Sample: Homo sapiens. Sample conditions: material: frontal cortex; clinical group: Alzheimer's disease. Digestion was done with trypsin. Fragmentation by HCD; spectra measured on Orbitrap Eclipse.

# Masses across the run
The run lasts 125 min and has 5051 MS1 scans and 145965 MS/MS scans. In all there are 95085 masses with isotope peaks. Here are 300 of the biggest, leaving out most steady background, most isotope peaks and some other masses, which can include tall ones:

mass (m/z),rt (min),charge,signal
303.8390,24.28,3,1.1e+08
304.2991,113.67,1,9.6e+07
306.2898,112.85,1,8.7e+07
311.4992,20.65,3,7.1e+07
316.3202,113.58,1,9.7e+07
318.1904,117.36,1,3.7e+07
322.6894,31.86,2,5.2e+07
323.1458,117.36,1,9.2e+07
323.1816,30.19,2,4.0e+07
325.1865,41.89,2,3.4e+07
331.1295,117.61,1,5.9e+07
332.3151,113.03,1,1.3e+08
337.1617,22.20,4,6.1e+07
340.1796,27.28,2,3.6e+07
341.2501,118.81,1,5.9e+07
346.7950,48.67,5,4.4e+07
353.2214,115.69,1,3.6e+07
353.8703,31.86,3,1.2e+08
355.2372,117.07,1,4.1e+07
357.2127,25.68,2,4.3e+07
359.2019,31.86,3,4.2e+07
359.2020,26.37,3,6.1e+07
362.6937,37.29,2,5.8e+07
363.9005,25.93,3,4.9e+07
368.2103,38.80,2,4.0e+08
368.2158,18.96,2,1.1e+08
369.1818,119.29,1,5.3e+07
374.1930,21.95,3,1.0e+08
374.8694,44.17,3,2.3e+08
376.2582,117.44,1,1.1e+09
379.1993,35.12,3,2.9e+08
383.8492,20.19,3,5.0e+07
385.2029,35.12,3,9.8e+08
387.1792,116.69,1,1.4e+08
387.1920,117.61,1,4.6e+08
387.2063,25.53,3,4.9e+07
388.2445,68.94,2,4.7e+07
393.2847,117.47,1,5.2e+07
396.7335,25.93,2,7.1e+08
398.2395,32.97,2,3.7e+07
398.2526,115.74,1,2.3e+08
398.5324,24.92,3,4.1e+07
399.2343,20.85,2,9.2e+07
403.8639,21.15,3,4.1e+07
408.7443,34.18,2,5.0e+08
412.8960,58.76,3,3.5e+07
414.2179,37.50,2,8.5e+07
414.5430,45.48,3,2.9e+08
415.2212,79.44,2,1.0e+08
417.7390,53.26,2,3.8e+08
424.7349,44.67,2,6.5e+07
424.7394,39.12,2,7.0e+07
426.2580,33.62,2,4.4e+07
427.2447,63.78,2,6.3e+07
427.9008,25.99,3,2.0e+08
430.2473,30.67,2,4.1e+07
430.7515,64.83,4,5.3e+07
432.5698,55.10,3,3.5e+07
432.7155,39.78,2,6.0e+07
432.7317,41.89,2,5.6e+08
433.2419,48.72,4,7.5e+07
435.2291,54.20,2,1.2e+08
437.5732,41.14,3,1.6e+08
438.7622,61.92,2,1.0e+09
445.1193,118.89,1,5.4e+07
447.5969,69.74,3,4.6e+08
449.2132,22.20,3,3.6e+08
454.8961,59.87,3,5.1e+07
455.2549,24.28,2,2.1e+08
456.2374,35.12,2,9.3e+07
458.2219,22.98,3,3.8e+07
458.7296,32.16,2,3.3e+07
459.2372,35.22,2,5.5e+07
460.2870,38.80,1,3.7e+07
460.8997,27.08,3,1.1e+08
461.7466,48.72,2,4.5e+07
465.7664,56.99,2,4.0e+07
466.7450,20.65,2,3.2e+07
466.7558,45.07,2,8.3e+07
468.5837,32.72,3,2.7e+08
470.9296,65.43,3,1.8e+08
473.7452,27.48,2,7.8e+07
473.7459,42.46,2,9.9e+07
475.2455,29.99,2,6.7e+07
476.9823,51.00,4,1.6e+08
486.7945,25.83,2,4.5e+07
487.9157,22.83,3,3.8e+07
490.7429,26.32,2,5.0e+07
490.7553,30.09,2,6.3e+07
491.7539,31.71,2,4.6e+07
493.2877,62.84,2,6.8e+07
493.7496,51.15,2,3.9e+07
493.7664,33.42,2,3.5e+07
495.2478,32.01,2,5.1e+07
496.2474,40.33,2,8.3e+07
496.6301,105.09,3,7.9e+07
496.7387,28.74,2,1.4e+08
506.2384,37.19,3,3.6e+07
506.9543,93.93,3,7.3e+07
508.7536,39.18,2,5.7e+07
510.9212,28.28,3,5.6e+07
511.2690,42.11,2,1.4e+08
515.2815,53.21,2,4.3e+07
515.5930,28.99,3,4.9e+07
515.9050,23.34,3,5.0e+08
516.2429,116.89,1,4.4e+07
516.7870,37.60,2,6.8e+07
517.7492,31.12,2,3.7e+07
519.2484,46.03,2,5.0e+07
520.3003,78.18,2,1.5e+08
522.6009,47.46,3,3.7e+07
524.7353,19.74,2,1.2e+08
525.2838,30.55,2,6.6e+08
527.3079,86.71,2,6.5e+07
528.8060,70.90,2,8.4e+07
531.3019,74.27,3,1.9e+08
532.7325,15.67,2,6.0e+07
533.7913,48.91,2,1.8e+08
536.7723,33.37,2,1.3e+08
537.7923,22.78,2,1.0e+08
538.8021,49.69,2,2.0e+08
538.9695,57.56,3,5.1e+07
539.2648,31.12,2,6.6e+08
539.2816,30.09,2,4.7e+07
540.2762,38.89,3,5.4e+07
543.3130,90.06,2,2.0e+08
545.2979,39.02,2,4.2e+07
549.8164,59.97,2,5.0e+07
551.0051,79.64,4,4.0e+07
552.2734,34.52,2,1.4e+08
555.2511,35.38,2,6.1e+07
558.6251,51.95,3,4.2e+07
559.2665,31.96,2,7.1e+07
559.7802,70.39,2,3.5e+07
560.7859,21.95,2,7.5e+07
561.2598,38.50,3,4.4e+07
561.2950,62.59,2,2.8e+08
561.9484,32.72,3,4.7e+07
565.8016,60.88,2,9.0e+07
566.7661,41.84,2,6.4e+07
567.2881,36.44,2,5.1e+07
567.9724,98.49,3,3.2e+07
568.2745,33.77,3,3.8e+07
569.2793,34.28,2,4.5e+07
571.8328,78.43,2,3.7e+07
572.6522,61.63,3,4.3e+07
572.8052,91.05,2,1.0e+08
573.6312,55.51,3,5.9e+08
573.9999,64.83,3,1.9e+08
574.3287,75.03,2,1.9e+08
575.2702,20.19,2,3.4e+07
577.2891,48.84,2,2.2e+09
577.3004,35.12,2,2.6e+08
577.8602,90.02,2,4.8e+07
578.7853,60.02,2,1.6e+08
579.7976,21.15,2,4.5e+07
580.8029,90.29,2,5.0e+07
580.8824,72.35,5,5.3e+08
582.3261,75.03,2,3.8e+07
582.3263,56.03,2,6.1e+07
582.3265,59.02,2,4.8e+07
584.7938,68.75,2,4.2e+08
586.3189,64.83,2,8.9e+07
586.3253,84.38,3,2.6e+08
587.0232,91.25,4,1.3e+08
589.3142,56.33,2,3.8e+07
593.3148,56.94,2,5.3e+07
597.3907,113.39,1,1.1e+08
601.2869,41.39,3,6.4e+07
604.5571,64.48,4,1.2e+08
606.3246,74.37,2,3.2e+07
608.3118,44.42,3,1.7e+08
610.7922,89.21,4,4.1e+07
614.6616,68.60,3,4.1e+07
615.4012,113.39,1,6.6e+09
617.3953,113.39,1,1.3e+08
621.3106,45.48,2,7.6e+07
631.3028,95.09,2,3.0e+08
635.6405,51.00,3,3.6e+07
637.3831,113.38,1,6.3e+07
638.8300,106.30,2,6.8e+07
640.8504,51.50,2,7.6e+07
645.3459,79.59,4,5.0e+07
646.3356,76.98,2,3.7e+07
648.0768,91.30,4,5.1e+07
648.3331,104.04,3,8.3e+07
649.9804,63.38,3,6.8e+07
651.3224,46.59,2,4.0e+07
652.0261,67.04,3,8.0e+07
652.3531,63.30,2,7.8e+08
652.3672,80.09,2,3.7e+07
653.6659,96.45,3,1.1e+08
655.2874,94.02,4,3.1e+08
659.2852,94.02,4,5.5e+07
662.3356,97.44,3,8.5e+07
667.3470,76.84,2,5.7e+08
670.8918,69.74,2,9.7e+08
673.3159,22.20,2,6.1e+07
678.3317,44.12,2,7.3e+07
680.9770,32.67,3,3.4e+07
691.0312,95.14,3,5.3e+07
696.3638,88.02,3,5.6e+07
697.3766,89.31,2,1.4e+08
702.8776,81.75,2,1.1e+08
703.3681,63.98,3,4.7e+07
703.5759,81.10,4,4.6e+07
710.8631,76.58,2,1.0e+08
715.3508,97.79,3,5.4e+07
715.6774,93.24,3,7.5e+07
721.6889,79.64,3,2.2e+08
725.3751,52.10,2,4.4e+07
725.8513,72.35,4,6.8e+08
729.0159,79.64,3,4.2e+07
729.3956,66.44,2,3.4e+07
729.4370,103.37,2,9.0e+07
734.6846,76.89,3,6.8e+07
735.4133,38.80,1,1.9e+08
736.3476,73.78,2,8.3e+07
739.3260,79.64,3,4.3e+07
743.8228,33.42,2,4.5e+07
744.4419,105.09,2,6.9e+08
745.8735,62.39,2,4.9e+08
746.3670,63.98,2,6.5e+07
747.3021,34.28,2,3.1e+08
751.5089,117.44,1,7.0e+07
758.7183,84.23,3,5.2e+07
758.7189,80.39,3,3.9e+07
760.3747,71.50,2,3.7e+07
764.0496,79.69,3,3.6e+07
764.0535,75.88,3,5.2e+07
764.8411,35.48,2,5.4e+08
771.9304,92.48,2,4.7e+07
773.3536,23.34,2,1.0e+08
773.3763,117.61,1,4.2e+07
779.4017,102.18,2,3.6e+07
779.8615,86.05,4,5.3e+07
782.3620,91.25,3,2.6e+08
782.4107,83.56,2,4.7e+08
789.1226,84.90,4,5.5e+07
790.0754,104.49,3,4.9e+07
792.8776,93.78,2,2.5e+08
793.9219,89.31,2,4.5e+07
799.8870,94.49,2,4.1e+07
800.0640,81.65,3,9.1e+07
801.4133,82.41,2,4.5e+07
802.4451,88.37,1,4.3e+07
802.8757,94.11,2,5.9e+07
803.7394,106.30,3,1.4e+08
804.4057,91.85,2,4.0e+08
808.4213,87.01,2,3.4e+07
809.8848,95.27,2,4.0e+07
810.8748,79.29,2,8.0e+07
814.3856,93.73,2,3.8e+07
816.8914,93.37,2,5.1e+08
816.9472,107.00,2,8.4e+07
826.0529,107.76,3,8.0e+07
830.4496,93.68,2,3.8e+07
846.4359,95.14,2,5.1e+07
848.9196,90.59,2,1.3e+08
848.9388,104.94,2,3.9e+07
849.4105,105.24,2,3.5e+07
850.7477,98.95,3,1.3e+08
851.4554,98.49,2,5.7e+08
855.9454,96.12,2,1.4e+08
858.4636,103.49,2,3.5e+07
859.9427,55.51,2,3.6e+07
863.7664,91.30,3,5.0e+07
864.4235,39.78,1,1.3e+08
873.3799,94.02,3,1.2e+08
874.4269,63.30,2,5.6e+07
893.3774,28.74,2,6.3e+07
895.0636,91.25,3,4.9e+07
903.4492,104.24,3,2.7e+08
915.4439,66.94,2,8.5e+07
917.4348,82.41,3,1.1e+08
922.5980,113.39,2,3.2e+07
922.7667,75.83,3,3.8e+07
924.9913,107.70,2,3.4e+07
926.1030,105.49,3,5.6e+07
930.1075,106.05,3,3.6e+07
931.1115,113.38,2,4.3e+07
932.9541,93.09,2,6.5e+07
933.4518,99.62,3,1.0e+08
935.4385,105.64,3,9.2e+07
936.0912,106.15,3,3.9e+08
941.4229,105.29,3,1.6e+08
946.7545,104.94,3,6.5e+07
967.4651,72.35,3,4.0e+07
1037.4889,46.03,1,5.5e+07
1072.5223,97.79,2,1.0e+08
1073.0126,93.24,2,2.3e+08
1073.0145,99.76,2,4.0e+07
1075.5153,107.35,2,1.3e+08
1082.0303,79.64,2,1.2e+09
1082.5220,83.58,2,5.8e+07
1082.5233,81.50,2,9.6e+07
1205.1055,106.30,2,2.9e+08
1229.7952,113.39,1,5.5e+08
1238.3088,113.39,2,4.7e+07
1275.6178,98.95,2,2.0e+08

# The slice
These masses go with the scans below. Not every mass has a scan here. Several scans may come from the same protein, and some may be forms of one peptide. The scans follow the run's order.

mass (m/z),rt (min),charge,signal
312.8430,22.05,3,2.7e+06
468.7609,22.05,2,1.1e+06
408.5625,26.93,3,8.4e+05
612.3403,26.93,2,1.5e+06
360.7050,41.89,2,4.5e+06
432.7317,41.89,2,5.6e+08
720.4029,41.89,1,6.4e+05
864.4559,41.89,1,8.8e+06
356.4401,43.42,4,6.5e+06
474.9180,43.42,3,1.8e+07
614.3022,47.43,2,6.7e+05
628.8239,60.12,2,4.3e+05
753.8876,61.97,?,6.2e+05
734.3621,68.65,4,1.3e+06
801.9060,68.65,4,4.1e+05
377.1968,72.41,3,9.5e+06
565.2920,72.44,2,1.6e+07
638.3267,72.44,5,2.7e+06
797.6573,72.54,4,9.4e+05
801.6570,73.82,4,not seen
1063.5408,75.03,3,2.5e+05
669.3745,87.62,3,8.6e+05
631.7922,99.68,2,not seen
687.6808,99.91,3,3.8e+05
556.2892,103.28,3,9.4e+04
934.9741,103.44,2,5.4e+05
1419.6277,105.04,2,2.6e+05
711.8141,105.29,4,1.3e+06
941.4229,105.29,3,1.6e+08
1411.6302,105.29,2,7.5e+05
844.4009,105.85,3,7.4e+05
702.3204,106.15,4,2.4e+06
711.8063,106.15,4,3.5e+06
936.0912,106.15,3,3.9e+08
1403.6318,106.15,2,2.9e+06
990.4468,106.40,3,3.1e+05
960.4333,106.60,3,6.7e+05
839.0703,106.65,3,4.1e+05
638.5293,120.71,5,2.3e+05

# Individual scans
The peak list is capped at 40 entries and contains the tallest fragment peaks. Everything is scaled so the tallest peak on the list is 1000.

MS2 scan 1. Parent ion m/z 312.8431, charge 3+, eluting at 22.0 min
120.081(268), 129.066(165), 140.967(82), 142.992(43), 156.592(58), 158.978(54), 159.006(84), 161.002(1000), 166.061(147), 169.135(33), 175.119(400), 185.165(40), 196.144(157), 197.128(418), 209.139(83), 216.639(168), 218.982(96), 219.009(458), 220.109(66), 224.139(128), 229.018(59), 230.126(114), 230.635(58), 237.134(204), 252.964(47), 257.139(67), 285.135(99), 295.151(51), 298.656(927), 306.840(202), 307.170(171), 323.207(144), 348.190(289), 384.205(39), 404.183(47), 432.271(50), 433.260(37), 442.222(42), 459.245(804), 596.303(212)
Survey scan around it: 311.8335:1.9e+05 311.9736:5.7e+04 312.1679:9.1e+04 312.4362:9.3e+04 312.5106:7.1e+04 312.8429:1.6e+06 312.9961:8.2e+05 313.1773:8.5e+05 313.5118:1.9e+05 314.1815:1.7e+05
Peptide call: QIVHFHR - 99%
Source protein: Calcium/calmodulin-dependent protein kinase type II subunit alpha (CAMK2A, Q9UQM7)
Assignments: F immonium 120.081; y2^2 156.592; y1 175.119; int VH-CO 209.139; b2-H2O 224.139; y3^2 230.126; b4-H2O^2 230.635; int VH 237.134; int HF-CO 257.139; int HF 285.135; y2-NH3 295.151; y4^2 298.656; p-H2O^3 306.840; p-NH3^3 307.170; b3-H2O 323.207; y5^2 348.190; int VHF 384.205; y3-NH3 442.222; y3 459.245; y4 596.303

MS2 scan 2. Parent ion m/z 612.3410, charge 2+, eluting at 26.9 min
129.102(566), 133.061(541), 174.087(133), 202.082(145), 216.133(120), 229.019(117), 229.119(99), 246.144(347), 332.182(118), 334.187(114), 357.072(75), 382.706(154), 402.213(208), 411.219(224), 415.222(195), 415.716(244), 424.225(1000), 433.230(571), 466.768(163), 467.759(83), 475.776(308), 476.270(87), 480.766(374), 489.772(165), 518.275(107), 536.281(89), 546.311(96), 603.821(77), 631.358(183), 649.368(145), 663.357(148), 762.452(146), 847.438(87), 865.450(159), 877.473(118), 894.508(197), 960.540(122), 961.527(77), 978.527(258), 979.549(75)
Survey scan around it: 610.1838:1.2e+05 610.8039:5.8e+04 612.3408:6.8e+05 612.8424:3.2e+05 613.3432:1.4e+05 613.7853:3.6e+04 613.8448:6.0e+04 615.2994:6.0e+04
Peptide call: NSKPVHTTILN - 99%
Source protein: Calcium/calmodulin-dependent protein kinase type II subunit alpha (CAMK2A, Q9UQM7)
Assignments: y1 133.061; a2 174.087; b2 202.082; int SK 216.133; y2-NH3 229.119; y2 246.144; b6^2 332.182; int PVH 334.187; b7^2 382.706; b8-H2O^2 424.225; b8^2 433.230; b9-H2O^2 480.766; b9^2 489.772; int PVHTT 536.281; b10^2 546.311; int PVHTTI 649.368; b6 663.357; b8-H2O 847.438; b8 865.450; y8-NH3 877.473; y8 894.508

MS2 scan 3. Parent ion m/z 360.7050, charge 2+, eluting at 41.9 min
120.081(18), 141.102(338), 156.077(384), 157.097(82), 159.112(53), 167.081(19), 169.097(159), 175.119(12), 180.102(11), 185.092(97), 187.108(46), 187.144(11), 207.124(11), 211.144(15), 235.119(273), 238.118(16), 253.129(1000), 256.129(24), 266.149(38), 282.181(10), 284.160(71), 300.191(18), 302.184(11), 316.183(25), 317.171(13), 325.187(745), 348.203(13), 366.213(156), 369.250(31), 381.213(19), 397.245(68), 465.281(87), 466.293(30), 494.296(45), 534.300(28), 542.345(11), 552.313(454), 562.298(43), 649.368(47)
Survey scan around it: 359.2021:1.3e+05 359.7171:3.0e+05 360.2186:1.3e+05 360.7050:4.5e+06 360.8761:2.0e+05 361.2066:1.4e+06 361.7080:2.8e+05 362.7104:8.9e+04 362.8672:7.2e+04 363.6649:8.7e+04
Peptide call: APSVLPH - 99%
Source protein: Calcium/calmodulin-dependent protein kinase type II subunit alpha (CAMK2A, Q9UQM7) (or a close relative)
Assignments: a2 141.102; y1 156.077; int PS-CO 157.097; int SV-CO 159.112; int PS-H2O 167.081; b2 169.097; int PS 185.092; int SV 187.108; int LP 211.144; y2-H2O 235.119; b3-H2O 238.118; y2 253.129; b3 256.129; int PSV-H2O 266.149; int SVL-H2O 282.181; int PSV 284.160; int SVL 300.191; y6-H2O^2 316.183; y6^2 325.187; y3-H2O 348.203; y3 366.213; int PSVL 397.245; y4 465.281; int PSVLP 494.296; y5-H2O 534.300; y5 552.313; y6 649.368

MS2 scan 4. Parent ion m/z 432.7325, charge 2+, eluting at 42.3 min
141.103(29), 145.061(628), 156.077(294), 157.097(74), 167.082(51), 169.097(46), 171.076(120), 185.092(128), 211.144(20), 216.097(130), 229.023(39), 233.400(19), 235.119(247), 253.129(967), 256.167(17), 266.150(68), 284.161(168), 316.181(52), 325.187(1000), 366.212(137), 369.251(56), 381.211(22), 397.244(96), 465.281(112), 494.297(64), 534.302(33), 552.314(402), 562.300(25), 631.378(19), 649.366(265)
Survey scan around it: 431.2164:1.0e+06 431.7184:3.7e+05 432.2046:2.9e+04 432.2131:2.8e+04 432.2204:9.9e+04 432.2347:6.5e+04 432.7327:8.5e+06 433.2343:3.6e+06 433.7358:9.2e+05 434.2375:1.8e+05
Compared with scan 3, the neutral mass is about 144.06 Da heavier. The two peak together, so the shorter may have broken off the longer in the ion source. Recurring here: scan 3's y1, y2, y3, y4, y5, y6 and y6^2.
Peptide call: SGAPSVLPH - 99%
Source protein: Calcium/calmodulin-dependent protein kinase type II subunit alpha (CAMK2A, Q9UQM7)
Assignments: int AP-CO 141.103; b2 145.061; y1 156.077; int PS-CO 157.097; int PS-H2O 167.082; int AP 169.097; int PS 185.092; int LP 211.144; b3 216.097; y2-H2O 235.119; y2 253.129; int PSV-H2O 266.150; int PSV 284.161; y6-H2O^2 316.181; y6^2 325.187; y3 366.212; int PSVL 397.244; y4 465.281; int PSVLP 494.297; y5-H2O 534.302; y5 552.314; y6 649.366

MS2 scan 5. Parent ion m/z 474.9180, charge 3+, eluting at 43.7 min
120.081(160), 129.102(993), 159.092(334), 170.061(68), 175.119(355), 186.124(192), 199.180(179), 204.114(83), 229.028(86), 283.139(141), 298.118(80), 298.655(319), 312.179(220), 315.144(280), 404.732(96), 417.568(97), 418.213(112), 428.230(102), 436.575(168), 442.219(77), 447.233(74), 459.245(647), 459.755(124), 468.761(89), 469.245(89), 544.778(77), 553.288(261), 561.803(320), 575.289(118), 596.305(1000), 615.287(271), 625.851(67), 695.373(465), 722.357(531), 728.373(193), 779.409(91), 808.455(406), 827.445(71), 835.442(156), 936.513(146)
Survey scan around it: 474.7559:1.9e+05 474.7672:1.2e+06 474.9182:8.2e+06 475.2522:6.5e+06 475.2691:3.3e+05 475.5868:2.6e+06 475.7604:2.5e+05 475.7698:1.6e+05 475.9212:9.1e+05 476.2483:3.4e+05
Relative to scan 1, the neutral mass is about 486.22 Da heavier. Recurring here: scan 1's y1, y3, y4 and y4^2.
Peptide call: DGKWQIVHFHR - 99%
Source protein: Calcium/calmodulin-dependent protein kinase type II subunit alpha (CAMK2A, Q9UQM7)
Assignments: F immonium 120.081; W immonium 159.092; y1 175.119; int GK 186.124; b3-H2O 283.139; y4^2 298.655; y2 312.179; int WQ 315.144; y6^2 404.732; y9^3 417.568; int WQI 428.230; y10^3 436.575; y3-NH3 442.219; y3 459.245; y7^2 468.761; p-NH3^3 469.245; y8-NH3^2 553.288; y8^2 561.803; y4 596.305; b5 615.287; y9^2 625.851; y5 695.373; b6 728.373; y6 808.455; b7 827.445; y7 936.513

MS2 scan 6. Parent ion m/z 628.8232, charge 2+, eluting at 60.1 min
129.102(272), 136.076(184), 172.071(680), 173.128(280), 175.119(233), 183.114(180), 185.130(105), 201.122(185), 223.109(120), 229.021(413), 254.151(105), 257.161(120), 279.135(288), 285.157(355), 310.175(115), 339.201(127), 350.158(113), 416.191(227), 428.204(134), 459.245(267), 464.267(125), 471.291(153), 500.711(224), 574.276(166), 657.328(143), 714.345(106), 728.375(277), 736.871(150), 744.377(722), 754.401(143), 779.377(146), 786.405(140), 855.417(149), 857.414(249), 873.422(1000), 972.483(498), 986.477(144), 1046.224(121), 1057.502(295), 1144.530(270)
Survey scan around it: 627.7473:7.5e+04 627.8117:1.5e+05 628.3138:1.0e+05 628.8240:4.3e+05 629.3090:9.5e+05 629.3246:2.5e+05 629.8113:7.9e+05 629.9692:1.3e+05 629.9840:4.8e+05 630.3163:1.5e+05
Peptide call: GNLVEGLDFHR - 99%
Source protein: Calcium/calmodulin-dependent protein kinase type II subunit alpha (CAMK2A, Q9UQM7)
Assignments: b2 172.071; y1 175.119; a3 257.161; b3 285.157; y7-H2O^2 428.204; y3 459.245; y4 574.276; y6 744.377; y7-H2O 855.417; y7 873.422; y8 972.483

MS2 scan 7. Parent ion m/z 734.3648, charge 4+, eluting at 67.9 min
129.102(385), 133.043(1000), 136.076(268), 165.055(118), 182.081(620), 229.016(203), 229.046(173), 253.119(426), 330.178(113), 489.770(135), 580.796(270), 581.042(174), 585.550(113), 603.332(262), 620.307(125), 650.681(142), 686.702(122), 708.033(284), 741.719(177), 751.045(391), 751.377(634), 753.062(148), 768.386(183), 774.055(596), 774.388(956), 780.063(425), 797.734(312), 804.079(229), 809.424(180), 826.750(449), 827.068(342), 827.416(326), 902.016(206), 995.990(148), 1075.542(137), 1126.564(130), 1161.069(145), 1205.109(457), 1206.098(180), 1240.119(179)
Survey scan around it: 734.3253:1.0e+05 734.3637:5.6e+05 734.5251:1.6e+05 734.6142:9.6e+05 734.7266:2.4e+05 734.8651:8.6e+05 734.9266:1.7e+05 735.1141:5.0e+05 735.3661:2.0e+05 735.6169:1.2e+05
Peptide call: NSKPVHTTILNPHIHLM[+15.9949]GDESAC[+57.0215]IAY - 85%
Source protein: Calcium/calmodulin-dependent protein kinase type II subunit alpha (CAMK2A, Q9UQM7)
Assignments: C(cam) immonium 133.043; Y immonium 136.076; y1 182.081; y2 253.119; b3 330.178; b9^2 489.770; b11^2 603.332; b17^3 650.681; b19^3 708.033; b20^3 751.045; b20^3+i 751.377; b21^3 780.063; b16^2 902.016; b21-NH3^2 1161.069; b22^2 1205.109

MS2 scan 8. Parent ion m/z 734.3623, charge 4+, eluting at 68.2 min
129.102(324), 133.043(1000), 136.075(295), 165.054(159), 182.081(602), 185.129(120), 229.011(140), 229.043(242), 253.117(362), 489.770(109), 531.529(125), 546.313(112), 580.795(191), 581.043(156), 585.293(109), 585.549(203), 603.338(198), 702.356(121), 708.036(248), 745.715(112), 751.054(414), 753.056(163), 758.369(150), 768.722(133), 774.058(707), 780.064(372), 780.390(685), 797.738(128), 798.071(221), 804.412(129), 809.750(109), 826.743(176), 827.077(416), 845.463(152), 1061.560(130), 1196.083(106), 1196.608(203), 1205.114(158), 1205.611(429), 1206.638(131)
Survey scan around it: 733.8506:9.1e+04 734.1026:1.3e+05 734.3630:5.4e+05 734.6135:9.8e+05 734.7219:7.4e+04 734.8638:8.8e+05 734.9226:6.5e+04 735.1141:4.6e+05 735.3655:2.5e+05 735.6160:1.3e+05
Same precursor as scan 7 and at about the same time. Recurring here: scan 7's b9^2, b11^2, b19^3, b20^3, b21^3, b22^2, y1 and y2.
Peptide call: NSKPVHTTILNPHIHLM[+15.9949]GDESAC[+57.0215]IAY - 85%
Source protein: Calcium/calmodulin-dependent protein kinase type II subunit alpha (CAMK2A, Q9UQM7)
Assignments: C(cam) immonium 133.043; Y immonium 136.075; y1 182.081; y2 253.117; b9^2 489.770; b10^2 546.313; b11^2 603.338; b19^3 708.036; b20^3 751.054; b21^3 780.064; b15^2 845.463; b19^2 1061.560; b22-H2O^2 1196.083; b22-NH3^2 1196.608; b22^2 1205.114; b22^2+i 1205.611

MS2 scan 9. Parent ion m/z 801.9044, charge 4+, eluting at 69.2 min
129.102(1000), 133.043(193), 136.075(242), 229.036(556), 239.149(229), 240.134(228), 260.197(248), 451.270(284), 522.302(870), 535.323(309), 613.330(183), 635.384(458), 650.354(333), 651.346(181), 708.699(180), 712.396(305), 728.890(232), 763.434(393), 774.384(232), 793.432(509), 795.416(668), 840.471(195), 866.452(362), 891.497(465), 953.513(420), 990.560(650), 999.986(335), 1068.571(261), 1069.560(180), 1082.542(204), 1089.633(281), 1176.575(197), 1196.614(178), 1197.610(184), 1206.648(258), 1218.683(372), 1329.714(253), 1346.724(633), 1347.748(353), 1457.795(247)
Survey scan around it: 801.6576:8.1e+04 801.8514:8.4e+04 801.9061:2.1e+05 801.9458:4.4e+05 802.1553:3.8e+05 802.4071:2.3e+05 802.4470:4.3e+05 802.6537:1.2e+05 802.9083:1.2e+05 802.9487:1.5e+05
Peptide call: N[+0.9840]SKPVHTTILNPHIHLM[+15.9949]GDESAC[+57.0215]IAYIR - 45%; NSKPVHTTILN[+0.9840]PHIHLM[+15.9949]GDESAC[+57.0215]IAYIR - 30%; NSKPVHTTILN[+0.9840]P[+15.9949]HIHLMGDESAC[+57.0215]IAYIR - 5%
Source protein: Calcium/calmodulin-dependent protein kinase type II subunit alpha (CAMK2A, Q9UQM7), if the peptide is right
Assignments for the first candidate: C(cam) immonium 133.043; Y immonium 136.075; y3 451.270; y4 522.302; y5 635.384; y6 795.416; b8 866.452; y17^2 999.986; y9 1082.542; b11 1206.648

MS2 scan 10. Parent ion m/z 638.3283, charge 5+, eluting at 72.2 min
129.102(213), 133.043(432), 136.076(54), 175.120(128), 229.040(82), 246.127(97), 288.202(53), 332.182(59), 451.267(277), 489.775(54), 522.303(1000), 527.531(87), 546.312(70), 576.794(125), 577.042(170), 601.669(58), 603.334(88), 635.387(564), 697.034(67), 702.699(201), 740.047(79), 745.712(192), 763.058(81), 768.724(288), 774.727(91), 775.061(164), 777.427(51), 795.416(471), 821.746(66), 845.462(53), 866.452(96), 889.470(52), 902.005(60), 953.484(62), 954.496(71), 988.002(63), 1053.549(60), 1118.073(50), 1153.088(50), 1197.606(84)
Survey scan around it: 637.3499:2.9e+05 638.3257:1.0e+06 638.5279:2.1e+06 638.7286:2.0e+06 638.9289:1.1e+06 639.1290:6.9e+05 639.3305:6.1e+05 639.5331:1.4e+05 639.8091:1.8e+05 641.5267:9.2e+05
Relative to scan 2, this peptide measures about 1963.94 Da heavier. The peaks in common include scan 2's b6^2, b9^2 and b10^2.
Peptide call: NSKPVHTTILNPHIHLMGDESAC[+57.0215]IAYIR - 99%
Source protein: Calcium/calmodulin-dependent protein kinase type II subunit alpha (CAMK2A, Q9UQM7)
Assignments: C(cam) immonium 133.043; Y immonium 136.076; y1 175.120; y2 288.202; b6^2 332.182; y3 451.267; b9^2 489.775; y4 522.303; b10^2 546.312; b16^3 601.669; b11^2 603.334; y5 635.387; b19^3 702.699; b20^3 745.712; b21^3 774.727; y20^3 775.061; y6 795.416; b15^2 845.462; y7 866.452; b16^2 902.005; y8 953.484; y8+i 954.496; b19^2 1053.549; b20^2 1118.073

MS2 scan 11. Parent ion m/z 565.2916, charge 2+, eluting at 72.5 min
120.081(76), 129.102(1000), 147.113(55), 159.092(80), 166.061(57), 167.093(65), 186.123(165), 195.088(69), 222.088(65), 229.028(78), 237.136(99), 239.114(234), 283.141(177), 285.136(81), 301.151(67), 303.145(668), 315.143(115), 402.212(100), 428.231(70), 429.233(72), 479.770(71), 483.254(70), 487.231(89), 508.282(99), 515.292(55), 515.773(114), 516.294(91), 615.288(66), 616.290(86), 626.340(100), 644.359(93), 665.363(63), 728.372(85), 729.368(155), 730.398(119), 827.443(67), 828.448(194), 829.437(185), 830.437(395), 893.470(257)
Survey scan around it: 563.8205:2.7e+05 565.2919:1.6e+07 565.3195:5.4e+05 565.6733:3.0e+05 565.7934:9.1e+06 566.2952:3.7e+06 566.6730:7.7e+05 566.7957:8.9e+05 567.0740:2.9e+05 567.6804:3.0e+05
Against scan 5, this peptide measures about 293.16 Da lighter. Recurring here: scan 5's b5, b6 and b7. Shifted by that mass: scan 5's y4 to 303.145 (y2 here), y5 to 402.212 (y3 here), y6 to 515.292 (y4 here).
Peptide call: DGKWQIVHF - 99%
Source protein: Calcium/calmodulin-dependent protein kinase type II subunit alpha (CAMK2A, Q9UQM7)
Assignments: F immonium 120.081; W immonium 159.092; b3-H2O 283.141; y2-H2O 285.136; b3 301.151; y2 303.145; y3 402.212; int WQI 428.231; b4 487.231; y4 515.292; b5 615.288; b6 728.372; b7 827.443; y6 829.437

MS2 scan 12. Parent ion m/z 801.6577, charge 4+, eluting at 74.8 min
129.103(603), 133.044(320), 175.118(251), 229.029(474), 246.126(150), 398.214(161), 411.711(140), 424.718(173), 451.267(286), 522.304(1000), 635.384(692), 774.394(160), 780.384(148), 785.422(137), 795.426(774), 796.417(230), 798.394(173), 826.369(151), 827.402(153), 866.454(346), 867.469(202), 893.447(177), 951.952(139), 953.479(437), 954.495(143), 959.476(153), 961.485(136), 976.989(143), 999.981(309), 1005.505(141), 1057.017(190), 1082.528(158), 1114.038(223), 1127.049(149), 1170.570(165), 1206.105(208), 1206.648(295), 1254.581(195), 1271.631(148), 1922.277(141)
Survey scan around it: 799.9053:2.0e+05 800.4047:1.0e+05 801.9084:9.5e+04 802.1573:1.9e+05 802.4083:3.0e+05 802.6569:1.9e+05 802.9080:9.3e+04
Compared with scan 10, the neutral mass is about 16.00 Da heavier. Shared peaks include that scan's y1, y3, y4, y5, y6, y7 and y8. Shifted by that mass, divided by the ion's charge: scan 10's y20^3 to 780.384.
Peptide call: NSKPVHTTILNPHIHLM[+15.9949]GDESAC[+57.0215]IAYIR - 99%
Source protein: Calcium/calmodulin-dependent protein kinase type II subunit alpha (CAMK2A, Q9UQM7)
Assignments: C(cam) immonium 133.044; y1 175.118; y6^2 398.214; b8-NH3^2 424.718; y3 451.267; y4 522.304; y5 635.384; y20^3 780.384; y6 795.426; y14^2 826.369; y7 866.454; y23^3 893.447; y8 953.479; y17^2 999.981; y18^2 1057.017; y9 1082.528; y11 1254.581

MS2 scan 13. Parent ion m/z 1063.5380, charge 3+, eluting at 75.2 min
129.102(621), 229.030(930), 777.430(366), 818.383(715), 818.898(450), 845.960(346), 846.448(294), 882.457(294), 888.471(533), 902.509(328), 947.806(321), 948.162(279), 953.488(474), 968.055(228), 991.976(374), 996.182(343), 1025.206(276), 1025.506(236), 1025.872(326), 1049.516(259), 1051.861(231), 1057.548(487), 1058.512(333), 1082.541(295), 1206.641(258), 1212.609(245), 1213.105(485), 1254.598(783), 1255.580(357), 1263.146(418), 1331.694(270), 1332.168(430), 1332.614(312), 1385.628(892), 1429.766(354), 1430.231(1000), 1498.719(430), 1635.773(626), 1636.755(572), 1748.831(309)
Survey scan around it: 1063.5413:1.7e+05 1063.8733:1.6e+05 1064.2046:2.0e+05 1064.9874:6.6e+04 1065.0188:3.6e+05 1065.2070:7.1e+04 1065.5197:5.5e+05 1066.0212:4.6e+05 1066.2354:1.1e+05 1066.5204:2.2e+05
Relative to scan 10, this peptide measures about 0.99 Da heavier. Recurring here: scan 10's y8. Moved by the same mass, divided by the ion's charge: that scan's b15^2 to 845.960, b16^2 to 902.509.
Peptide call: NSKPVHTTILN[+0.9840]PHIHLMGDESAC[+57.0215]IAYIR - 80%
Source protein: Calcium/calmodulin-dependent protein kinase type II subunit alpha (CAMK2A, Q9UQM7), if the peptide is right
Assignments: b14^2 777.430; y14^2 818.383; b15^2 845.960; b16^2 902.509; y8 953.488; y17^2 991.976; y18^2 1049.516; p-H2O^3 1057.548; y9 1082.541; b11 1206.641; y21^2 1213.105; y11 1254.598; y23^2 1332.168; y12 1385.628; y25^2 1430.231; y13 1498.719; y14 1635.773; y15 1748.831

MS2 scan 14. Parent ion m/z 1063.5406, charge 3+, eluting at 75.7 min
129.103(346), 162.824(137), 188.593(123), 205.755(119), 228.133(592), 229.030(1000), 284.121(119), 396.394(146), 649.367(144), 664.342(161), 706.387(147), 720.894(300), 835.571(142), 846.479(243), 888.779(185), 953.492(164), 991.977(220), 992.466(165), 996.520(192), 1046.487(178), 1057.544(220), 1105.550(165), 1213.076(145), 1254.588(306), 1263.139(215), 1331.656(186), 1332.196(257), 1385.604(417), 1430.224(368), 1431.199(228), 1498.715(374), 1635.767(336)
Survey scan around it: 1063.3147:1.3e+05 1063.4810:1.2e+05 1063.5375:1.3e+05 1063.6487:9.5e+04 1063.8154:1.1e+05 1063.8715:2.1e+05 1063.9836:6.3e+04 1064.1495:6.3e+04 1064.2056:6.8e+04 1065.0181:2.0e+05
Peptide call: not identified

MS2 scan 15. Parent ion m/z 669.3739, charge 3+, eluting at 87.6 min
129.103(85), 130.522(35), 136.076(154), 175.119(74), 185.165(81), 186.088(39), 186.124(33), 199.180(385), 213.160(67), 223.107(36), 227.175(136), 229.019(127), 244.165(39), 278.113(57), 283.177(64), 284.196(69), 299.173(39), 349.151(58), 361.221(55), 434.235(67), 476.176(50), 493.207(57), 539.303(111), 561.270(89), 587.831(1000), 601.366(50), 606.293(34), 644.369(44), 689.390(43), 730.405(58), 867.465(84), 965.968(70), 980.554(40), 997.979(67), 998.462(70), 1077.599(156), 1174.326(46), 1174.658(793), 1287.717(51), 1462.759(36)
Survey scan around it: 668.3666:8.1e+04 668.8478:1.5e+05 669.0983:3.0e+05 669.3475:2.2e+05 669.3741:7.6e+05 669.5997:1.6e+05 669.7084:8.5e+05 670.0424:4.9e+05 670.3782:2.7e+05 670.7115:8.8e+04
Peptide call: LLGSYNALPPLHEALLER - 99%
Source protein: Threonine synthase-like 1 (THNSL1, Q8IYQ7)
Assignments: Y immonium 136.076; y1 175.119; int NA 186.088; a2 199.180; b2 227.175; int YN 278.113; b3 284.196; int NAL 299.173; int YNA 349.151; y7^2 434.235; y9^2 539.303; y10^2 587.831; y5 601.366; y11^2 644.369; y6 730.405; y7 867.465; y8 980.554; y9 1077.599; y10 1174.658; y11 1287.717

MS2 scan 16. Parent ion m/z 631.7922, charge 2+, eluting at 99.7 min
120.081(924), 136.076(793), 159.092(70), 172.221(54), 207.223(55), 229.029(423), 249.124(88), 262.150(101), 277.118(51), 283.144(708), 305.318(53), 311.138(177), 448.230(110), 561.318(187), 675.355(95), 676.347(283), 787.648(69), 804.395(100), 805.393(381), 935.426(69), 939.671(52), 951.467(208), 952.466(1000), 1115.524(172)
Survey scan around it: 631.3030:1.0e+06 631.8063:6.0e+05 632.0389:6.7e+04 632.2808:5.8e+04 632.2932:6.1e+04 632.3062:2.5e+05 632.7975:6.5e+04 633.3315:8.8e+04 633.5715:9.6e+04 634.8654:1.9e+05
Peptide call: FYFEN[+0.9840]LWSR - 99%
Source protein: Calcium/calmodulin-dependent protein kinase type II subunit alpha (CAMK2A, Q9UQM7)
Assignments: F immonium 120.081; Y immonium 136.076; W immonium 159.092; int FE-CO 249.124; y2 262.150; int FE 277.118; a2 283.144; b2 311.138; y3 448.230; y4 561.318; y5 676.347; y6 805.393; y7-NH3 935.426; y7 952.466; y8 1115.524

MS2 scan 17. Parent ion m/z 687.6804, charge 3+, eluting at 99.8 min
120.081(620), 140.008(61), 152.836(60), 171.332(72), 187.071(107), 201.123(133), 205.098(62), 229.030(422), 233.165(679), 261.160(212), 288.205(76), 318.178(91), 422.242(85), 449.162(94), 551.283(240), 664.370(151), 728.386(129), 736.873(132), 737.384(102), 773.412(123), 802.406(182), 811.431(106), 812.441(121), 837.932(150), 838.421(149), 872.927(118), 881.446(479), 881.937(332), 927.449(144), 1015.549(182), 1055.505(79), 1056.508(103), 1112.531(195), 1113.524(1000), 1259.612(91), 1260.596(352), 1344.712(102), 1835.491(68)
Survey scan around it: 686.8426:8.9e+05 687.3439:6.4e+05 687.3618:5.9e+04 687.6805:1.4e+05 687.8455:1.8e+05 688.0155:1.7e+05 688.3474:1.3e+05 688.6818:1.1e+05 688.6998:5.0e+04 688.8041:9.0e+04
Peptide call: unassigned
Part of the spectrum fits: IFGEDFIEQFK, 2+, precursor 686.84. Ions: b2 261.160; b3 318.178; y3 422.242; y4 551.283; y5 664.370; y6 811.431; y8 1055.505; y9 1112.531

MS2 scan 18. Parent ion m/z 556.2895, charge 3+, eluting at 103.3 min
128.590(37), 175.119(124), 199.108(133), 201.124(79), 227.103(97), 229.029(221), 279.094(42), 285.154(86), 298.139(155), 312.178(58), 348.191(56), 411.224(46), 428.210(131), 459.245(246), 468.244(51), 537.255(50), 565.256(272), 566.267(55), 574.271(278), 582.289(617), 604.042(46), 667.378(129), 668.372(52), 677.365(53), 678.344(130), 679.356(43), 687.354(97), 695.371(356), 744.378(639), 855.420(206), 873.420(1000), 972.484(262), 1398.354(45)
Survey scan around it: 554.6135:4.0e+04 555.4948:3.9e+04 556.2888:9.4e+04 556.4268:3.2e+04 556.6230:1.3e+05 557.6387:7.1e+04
Compared with scan 6, this peptide measures about 410.21 Da heavier. The peaks in common include that scan's y1, y3, y4, y6, y7 and y8. Moved by the same mass: that scan's b2 to 582.289 (b6 here), b3 to 695.371 (b7 here).
Peptide call: PEALGNLVEGLDFHR - 99%
Source protein: Calcium/calmodulin-dependent protein kinase type II subunit alpha (CAMK2A, Q9UQM7)
Assignments: y1 175.119; a2 199.108; b2 227.103; int LGN 285.154; b3 298.139; y2 312.178; b4 411.224; y7-H2O^2 428.210; y3 459.245; b5 468.244; b6-NH3 565.256; y4 574.271; b6 582.289; a7 667.378; b7-H2O 677.365; b7-NH3 678.344; y5 687.354; b7 695.371; y6 744.378; y7 873.420; y8 972.484

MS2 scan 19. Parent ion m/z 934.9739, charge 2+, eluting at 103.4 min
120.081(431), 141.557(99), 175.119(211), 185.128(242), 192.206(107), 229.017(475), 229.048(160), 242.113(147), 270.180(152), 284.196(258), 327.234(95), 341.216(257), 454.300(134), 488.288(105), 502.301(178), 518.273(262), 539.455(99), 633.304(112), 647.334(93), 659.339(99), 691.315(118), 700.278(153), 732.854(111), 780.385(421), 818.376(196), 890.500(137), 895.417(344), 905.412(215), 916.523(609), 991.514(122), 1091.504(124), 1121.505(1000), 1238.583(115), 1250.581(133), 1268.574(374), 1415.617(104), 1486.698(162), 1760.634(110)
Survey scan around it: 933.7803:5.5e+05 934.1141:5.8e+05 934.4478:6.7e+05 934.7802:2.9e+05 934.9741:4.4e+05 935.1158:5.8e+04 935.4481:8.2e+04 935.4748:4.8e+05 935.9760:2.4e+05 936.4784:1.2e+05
Peptide call: IAVVAFFPEN[+0.9840]GVSDFQK - 98%
Source protein: Threonine synthase-like 1 (THNSL1, Q8IYQ7)
Assignments: F immonium 120.081; b2 185.128; int AVV 270.180; b3 284.196; int AVVA 341.216; b5 454.300; y7 780.385; y8 895.417; y10 1121.505; y11 1268.574

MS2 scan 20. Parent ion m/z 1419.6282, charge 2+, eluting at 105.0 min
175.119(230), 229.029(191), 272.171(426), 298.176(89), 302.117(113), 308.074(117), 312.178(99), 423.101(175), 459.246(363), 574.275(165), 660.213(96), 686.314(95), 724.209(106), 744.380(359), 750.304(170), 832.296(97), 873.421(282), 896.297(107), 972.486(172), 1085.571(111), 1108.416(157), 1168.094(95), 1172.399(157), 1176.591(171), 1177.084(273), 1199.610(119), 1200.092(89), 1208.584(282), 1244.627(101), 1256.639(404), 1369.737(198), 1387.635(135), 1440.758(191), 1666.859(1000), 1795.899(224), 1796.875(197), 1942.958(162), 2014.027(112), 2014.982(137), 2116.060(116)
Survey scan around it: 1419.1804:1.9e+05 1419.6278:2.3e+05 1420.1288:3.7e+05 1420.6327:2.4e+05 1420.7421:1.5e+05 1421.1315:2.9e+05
Relative to scan 18, this peptide measures about 1171.40 Da heavier. The peaks in common include that scan's y1, y2, y3, y4, y6, y7 and y8.
Peptide call: M[+15.9949]C[+57.0215]DPGM[+15.9949]TAFEPEALGNLVEGLDFHR - 98%
Source protein: Calcium/calmodulin-dependent protein kinase type II subunit alpha (CAMK2A, Q9UQM7)
Assignments: y1 175.119; int PGM[+15.9949] 302.117; b2 308.074; y2 312.178; b3 423.101; y3 459.246; y4 574.275; b6-CH4SO 660.213; b6 724.209; y6 744.380; b8-CH4SO 832.296; y7 873.421; b8 896.297; y8 972.486; y9 1085.571; b10 1172.399; y22-CH4SO^2 1176.591; y22-CH4SO^2+i 1177.084; y10 1199.610; y22^2 1208.584; y11 1256.639; y12 1369.737; p-CH4SO^2 1387.635; y13 1440.758; y15 1666.859; y16 1795.899; y17 1942.958; y18 2014.027

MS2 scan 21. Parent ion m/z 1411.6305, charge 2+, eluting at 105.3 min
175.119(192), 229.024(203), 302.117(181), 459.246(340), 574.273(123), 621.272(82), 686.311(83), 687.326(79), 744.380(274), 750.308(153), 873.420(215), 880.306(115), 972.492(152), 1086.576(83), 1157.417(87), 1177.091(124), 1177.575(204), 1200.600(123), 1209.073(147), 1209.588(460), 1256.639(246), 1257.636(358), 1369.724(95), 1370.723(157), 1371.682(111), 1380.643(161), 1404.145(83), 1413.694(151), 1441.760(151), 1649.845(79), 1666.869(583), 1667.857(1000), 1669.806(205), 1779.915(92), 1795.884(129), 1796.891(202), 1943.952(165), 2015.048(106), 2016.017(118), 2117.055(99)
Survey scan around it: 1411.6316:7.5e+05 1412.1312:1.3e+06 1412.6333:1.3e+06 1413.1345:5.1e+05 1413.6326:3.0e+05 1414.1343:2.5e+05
Relative to scan 20, the neutral mass is about 16.00 Da lighter. Shared peaks include scan 20's y4, y6, y7, y8, y11, y12, y15 and y16. Shifted by that mass: that scan's b8 to 880.306.
Peptide call: M[+15.9949]C[+57.0215]DPGMTAFEPEALGNLVEGLDFHR - 90%; MC[+57.0215]DPGM[+15.9949]TAFEPEALGNLVEGLDFHR - 10%
Source protein: Calcium/calmodulin-dependent protein kinase type II subunit alpha (CAMK2A, Q9UQM7)
Assignments for the first candidate: y1 175.119; y3 459.246; y4 574.273; y6 744.380; y7 873.420; b8 880.306; y8 972.492; y11 1256.639; y11+i 1257.636; y12 1369.724; y12+i 1370.723; y15-NH3 1649.845; y15 1666.869; y16 1795.884; y16+i 1796.891

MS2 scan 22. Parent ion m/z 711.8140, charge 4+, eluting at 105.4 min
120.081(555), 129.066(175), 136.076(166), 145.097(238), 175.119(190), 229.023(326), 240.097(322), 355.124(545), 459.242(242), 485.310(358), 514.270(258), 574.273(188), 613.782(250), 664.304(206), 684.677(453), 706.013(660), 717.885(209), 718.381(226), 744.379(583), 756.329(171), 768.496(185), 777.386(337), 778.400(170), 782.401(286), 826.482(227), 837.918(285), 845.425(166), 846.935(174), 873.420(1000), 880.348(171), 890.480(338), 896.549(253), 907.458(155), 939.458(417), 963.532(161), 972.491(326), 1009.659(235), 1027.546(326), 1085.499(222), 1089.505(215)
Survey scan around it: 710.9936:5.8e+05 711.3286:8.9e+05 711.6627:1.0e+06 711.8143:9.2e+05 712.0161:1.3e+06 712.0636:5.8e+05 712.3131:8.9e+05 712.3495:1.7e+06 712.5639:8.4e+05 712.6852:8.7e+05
Peptide call: MC[+57.0215]DP[+15.9949]GMTAFEPEALGNLVEGLDFHR plus a sodium ion in place of a proton (+21.982 Da), site not determined - 20%; MC[+57.0215]DPGM[+15.9949]TAFEPEALGNLVEGLDFHR with a sodium ion in place of a proton (+21.982 Da) (unlocalised) - 10%; M[+15.9949]C[+57.0215]DPGMTAFEPEALGNLVEGLDFHR and a sodium ion in place of a proton (+21.982 Da), position not fixed by the fragments - 5%
Source protein: Calcium/calmodulin-dependent protein kinase type II subunit alpha (CAMK2A, Q9UQM7), if the peptide is right
Assignments for the first candidate: F immonium 120.081; y1 175.119; y3 459.242; y4 574.273; y6 744.379; y7 873.420; y8 972.491

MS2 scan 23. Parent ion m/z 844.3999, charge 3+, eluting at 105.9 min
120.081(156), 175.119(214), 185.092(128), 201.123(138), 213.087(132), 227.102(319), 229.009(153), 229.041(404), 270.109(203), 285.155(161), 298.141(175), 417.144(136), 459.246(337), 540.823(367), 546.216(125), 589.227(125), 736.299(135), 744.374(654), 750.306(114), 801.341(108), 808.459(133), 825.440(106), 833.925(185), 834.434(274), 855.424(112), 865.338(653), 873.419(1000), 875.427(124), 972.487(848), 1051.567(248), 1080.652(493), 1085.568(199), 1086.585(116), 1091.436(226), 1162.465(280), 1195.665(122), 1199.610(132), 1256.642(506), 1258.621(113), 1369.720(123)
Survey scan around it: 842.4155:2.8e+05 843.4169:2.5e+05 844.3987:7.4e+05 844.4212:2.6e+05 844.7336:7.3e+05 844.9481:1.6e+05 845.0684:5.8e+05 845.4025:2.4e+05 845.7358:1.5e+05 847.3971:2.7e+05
Compared with scan 21, the neutral mass is about 291.07 Da lighter. The peaks in common include that scan's y1, y3, y6, y7, y8, y11 and y12. Shifted by that mass: that scan's b8 to 589.227 (b6 here).
Peptide call: DPGM[+15.9949]TAFEPEALGNLVEGLDFHR - 90%; PDGM[+15.9949]TAFEPEALGNLVEGLDFHR - 10%
Source protein: Calcium/calmodulin-dependent protein kinase type II subunit alpha (CAMK2A, Q9UQM7)
Assignments for the first candidate: F immonium 120.081; y1 175.119; a2 185.092; b2 213.087; int EP 227.102; b3 270.109; int LGN 285.155; int PEA 298.141; b4 417.144; y3 459.246; b6 589.227; b7 736.299; y6 744.374; b8-CH4SO 801.341; y15^2 833.925; y15^2+i 834.434; y7-H2O 855.424; b8 865.338; y7 873.419; y8 972.487; y9 1085.568; b10 1091.436; b11 1162.465; y10 1199.610; y11 1256.642; y12 1369.720

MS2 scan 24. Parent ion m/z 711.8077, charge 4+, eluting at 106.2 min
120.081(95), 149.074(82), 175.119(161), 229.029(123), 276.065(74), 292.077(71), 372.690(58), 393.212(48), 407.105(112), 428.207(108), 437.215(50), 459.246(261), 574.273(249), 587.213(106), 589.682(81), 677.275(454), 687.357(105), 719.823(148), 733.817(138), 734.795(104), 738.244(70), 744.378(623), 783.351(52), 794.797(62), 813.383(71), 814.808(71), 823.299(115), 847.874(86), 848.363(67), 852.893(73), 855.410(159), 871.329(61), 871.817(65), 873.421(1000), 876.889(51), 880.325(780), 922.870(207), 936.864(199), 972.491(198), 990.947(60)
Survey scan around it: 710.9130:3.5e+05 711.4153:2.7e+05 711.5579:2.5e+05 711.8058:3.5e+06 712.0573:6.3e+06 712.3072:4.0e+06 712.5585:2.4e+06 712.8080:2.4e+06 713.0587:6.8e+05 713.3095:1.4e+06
Peptide call: MC[+57.0215]DPGMTAFEPEALGNLVEGLDFHR with a calcium ion in place of two protons (+37.947 Da); the site is not settled - 40%
Source protein: Calcium/calmodulin-dependent protein kinase type II subunit alpha (CAMK2A, Q9UQM7), if the peptide is right
Assignments: F immonium 120.081; y1 175.119; int C[+57.0215]D 276.065; b2 292.077; y6^2 372.690; b3 407.105; y7-H2O^2 428.207; y7^2 437.215; y3 459.246; y4 574.273; y5 687.357; y6 744.378; y22^3 813.383; y7-H2O 855.410; y7 873.421; y8 972.491

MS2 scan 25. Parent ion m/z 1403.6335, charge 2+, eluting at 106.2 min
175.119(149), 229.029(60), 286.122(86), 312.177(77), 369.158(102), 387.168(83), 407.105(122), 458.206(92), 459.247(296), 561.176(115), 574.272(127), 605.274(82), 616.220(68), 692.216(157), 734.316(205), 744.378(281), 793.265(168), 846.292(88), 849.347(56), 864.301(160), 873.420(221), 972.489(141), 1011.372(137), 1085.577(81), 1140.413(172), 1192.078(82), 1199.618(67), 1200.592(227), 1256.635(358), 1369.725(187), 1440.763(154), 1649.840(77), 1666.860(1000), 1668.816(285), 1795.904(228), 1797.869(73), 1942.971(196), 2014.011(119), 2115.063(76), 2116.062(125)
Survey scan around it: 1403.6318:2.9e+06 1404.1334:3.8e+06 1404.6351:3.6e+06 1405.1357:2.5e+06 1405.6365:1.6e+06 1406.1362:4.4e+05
Against scan 21, the neutral mass is about 15.99 Da lighter. Shared peaks include that scan's y4, y6, y7, y8, y11, y12, y15 and y16. Moved by the same mass: scan 21's b8 to 864.301.
Peptide call: MC[+57.0215]DPGMTAFEPEALGNLVEGLDFHR - 99%
Source protein: Calcium/calmodulin-dependent protein kinase type II subunit alpha (CAMK2A, Q9UQM7)
Assignments: y1 175.119; int PGM 286.122; y2 312.177; int PGMT 387.168; b3 407.105; int PGMTA 458.206; y3 459.247; b5 561.176; y4 574.272; int PGMTAF 605.274; b6 692.216; y6 744.378; b7 793.265; b8-H2O 846.292; b8 864.301; y7 873.420; y8 972.489; b9 1011.372; y9 1085.577; b10 1140.413; y22-NH3^2 1192.078; y10 1199.618; y22^2 1200.592; y11 1256.635; y12 1369.725; y13 1440.763; y15-NH3 1649.840; y15 1666.860; y16 1795.904; y17 1942.971; y18 2014.011; y19 2115.063; y19+i 2116.062

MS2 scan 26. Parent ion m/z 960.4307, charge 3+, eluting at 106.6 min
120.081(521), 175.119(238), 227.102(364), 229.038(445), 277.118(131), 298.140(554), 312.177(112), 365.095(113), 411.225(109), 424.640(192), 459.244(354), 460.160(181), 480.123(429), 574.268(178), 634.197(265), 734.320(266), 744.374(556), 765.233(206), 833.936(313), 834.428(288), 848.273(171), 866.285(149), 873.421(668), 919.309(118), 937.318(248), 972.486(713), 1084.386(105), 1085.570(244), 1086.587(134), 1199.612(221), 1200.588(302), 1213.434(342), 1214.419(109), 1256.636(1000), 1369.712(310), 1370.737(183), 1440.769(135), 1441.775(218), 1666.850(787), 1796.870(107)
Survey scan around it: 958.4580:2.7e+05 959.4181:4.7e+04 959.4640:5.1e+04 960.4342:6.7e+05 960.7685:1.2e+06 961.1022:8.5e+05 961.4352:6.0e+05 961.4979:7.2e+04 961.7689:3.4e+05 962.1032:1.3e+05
Compared with scan 20, the neutral mass is about 41.03 Da heavier. Recurring here: scan 20's y7, y8, y9, y10, y11, y12, y13 and y15. Shifted by that mass: scan 20's b6 to 765.233, b8 to 937.318, b10 to 1213.434.
Peptide call: [+57.0215]-M[+15.9949]C[+57.0215]DPGMTAFEPEALGNLVEGLDFHR - 90%
Source protein: Calcium/calmodulin-dependent protein kinase type II subunit alpha (CAMK2A, Q9UQM7)
Assignments: F immonium 120.081; y1 175.119; int EP 227.102; int FE 277.118; int PEA 298.140; y2 312.177; b2 365.095; int PEAL 411.225; y3 459.244; b3 480.123; y4 574.268; b5 634.197; y6 744.374; b6 765.233; y15^2 833.936; b7-H2O 848.273; b7 866.285; y7 873.421; b8-H2O 919.309; b8 937.318; y8 972.486; b9 1084.386; y9 1085.570; y10 1199.612; y22^2 1200.588; b10 1213.434; y11 1256.636; y12 1369.712; y13 1440.769; y13+i 1441.775; y15 1666.850

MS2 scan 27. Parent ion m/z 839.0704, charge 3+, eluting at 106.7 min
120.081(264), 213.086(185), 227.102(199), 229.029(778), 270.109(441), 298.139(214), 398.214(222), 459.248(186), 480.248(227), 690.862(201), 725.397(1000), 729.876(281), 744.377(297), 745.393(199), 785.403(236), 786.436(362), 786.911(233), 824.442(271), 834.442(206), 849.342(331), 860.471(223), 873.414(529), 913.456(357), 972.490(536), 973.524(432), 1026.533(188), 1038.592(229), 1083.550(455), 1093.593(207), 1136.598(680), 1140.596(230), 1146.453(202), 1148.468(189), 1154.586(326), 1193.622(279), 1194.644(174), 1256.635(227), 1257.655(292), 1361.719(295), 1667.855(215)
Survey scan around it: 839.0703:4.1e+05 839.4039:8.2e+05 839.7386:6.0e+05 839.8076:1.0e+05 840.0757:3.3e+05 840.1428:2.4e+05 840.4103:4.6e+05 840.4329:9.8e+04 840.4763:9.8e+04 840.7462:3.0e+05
Against scan 23, this peptide measures about 15.99 Da lighter. Recurring here: scan 23's b2, b3, y3, y6, y7, y8 and y11. Shifted by that mass: that scan's b8 to 849.342.
Peptide call: DPGMTAFEPEALGNLVEGLDFHR - 90%
Source protein: Calcium/calmodulin-dependent protein kinase type II subunit alpha (CAMK2A, Q9UQM7)
Assignments: F immonium 120.081; b2 213.086; b3 270.109; int PEA 298.139; y3 459.248; y6 744.377; y14^2 785.403; b8 849.342; y7 873.414; y8 972.490; y11 1256.635

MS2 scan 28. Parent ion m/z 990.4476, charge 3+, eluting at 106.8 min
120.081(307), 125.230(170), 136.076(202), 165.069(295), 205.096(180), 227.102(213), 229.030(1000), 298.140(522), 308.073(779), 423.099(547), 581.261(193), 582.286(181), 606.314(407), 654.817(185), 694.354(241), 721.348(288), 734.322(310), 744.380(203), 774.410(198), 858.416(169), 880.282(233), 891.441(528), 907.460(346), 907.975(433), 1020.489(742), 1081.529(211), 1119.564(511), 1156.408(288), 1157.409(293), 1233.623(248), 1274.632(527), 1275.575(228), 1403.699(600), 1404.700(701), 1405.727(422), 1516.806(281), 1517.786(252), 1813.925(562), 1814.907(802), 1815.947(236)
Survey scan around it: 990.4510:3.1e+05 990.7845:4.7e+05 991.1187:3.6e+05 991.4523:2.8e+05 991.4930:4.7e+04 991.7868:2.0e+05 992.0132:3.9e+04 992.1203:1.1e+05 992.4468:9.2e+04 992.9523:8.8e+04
Relative to scan 21, this peptide measures about 147.07 Da heavier. Moved by the same mass: that scan's y3 to 606.314 (y4 here), y4 to 721.348 (y5 here), y6 to 891.441 (y7 here), y7 to 1020.489 (y8 here), y8 to 1119.564 (y9 here).
Peptide call: M[+15.9949]C[+57.0215]DPGMTAFEPEALGNLVEGLDFHRF - 90%
Source protein: Calcium/calmodulin-dependent protein kinase type II subunit alpha (CAMK2A, Q9UQM7)
Assignments: F immonium 120.081; int EP 227.102; int PEA 298.140; b2 308.073; b3 423.099; int PEALGN 582.286; y4 606.314; y5 721.348; y7 891.441; y16^2 907.460; y8 1020.489; y9 1119.564; b10 1156.408; b10+i 1157.409; y12 1403.699; y12+i 1404.700; y13 1516.806; y16 1813.925

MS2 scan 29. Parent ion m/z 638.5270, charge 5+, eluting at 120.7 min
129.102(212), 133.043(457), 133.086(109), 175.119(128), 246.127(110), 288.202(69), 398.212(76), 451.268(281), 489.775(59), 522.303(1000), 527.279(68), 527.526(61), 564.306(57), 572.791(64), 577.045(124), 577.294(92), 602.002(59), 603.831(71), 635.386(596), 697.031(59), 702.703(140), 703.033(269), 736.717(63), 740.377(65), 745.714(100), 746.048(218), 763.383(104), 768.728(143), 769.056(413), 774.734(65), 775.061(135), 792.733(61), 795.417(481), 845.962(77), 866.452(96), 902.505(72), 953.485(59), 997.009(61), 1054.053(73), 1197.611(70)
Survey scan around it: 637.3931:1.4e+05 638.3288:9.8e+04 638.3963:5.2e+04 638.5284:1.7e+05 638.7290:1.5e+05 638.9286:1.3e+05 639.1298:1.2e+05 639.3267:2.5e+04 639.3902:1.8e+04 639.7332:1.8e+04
Peptide call: N[+0.9840]SKPVHTTILNPHIHLMGDESAC[+57.0215]IAYIR - 50%; NSKPVHTTILN[+0.9840]PHIHLMGDESAC[+57.0215]IAYIR - 45%
Source protein: Calcium/calmodulin-dependent protein kinase type II subunit alpha (CAMK2A, Q9UQM7)
Assignments for the first candidate: C(cam) immonium 133.043; y1 175.119; y2 288.202; y6^2 398.212; y3 451.268; y4 522.303; b5 527.279; b15^3 564.306; b16^3 602.002; b11^2 603.831; y5 635.386; b19^3 703.033; b20^3 746.048; b21^3 775.061; y6 795.417; b15^2 845.962; b8 866.452; b16^2 902.505; y8 953.485; b19^2 1054.053; b22^2 1197.611

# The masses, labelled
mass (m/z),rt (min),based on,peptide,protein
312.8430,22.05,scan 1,QIVHFHR,CAMK2A
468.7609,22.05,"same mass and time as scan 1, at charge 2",QIVHFHR,CAMK2A
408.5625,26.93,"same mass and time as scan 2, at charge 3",NSKPVHTTILN,CAMK2A
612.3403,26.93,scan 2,NSKPVHTTILN,CAMK2A
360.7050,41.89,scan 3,APSVLPH,CAMK2A (or a close relative)
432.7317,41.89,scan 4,SGAPSVLPH,CAMK2A
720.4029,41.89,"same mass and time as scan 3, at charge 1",APSVLPH,CAMK2A (or a close relative)
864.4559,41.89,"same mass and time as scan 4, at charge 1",SGAPSVLPH,CAMK2A
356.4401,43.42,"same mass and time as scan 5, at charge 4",DGKWQIVHFHR,CAMK2A
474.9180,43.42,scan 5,DGKWQIVHFHR,CAMK2A
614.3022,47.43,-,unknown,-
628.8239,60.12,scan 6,GNLVEGLDFHR,CAMK2A
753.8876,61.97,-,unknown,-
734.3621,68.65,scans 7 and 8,NSKPVHTTILNPHIHLM[+15.9949]GDESAC[+57.0215]IAY,CAMK2A
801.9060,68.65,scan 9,N[+0.9840]SKPVHTTILNPHIHLM[+15.9949]GDESAC[+57.0215]IAYIR (only a guess),"CAMK2A, if the peptide is right"
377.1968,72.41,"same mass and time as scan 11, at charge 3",DGKWQIVHF,CAMK2A
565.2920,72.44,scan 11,DGKWQIVHF,CAMK2A
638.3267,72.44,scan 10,NSKPVHTTILNPHIHLMGDESAC[+57.0215]IAYIR,CAMK2A
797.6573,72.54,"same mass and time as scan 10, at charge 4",NSKPVHTTILNPHIHLMGDESAC[+57.0215]IAYIR,CAMK2A
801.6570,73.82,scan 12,NSKPVHTTILNPHIHLM[+15.9949]GDESAC[+57.0215]IAYIR,CAMK2A
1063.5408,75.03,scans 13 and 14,NSKPVHTTILN[+0.9840]PHIHLMGDESAC[+57.0215]IAYIR (uncertain),"CAMK2A, if the peptide is right"
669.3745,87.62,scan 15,LLGSYNALPPLHEALLER,THNSL1
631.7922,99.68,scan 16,FYFEN[+0.9840]LWSR,CAMK2A
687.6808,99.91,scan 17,unknown,-
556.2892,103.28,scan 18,PEALGNLVEGLDFHR,CAMK2A
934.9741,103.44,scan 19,IAVVAFFPEN[+0.9840]GVSDFQK,THNSL1
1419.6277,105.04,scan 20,M[+15.9949]C[+57.0215]DPGM[+15.9949]TAFEPEALGNLVEGLDFHR,CAMK2A
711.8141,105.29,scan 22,MC[+57.0215]DP[+15.9949]GMTAFEPEALGNLVEGLDFHR with a sodium ion in place of a proton (+21.982 Da) (unlocalised) (only a guess),"CAMK2A, if the peptide is right"
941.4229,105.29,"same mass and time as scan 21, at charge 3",M[+15.9949]C[+57.0215]DPGMTAFEPEALGNLVEGLDFHR (site uncertain),CAMK2A
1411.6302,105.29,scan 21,M[+15.9949]C[+57.0215]DPGMTAFEPEALGNLVEGLDFHR (site uncertain),CAMK2A
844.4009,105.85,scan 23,DPGM[+15.9949]TAFEPEALGNLVEGLDFHR,CAMK2A
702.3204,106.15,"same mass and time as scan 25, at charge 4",MC[+57.0215]DPGMTAFEPEALGNLVEGLDFHR,CAMK2A
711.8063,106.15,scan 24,MC[+57.0215]DPGMTAFEPEALGNLVEGLDFHR + a calcium ion in place of two protons (+37.947 Da) (site open) (only a guess),"CAMK2A, if the peptide is right"
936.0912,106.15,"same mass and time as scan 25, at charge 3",MC[+57.0215]DPGMTAFEPEALGNLVEGLDFHR,CAMK2A
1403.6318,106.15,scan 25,MC[+57.0215]DPGMTAFEPEALGNLVEGLDFHR,CAMK2A
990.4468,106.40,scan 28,M[+15.9949]C[+57.0215]DPGMTAFEPEALGNLVEGLDFHRF,CAMK2A
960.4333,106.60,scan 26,[+57.0215]-M[+15.9949]C[+57.0215]DPGMTAFEPEALGNLVEGLDFHR,CAMK2A
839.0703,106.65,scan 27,DPGMTAFEPEALGNLVEGLDFHR,CAMK2A
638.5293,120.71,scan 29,N[+0.9840]SKPVHTTILNPHIHLMGDESAC[+57.0215]IAYIR (site uncertain),CAMK2A

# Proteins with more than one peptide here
- Scans 1, 2, 3, 4, 5, 6, 7, 8, 10, 11, 12, 16, 18, 20, 21, 23, 25, 26, 27, 28 and 29: 14 peptides of Calcium/calmodulin-dependent protein kinase type II subunit alpha (CAMK2A, Q9UQM7). These scans cover residues 372-433 and 459-478 of its 478 residues. 1 of the peptides could also come from a close relative. Scans 9, 13, 22 and 24 may belong here too.
- Scans 15 and 19: 2 peptides of Threonine synthase-like 1 (THNSL1, Q8IYQ7). These scans cover residues 401-417 and 694-711 of its 743 residues.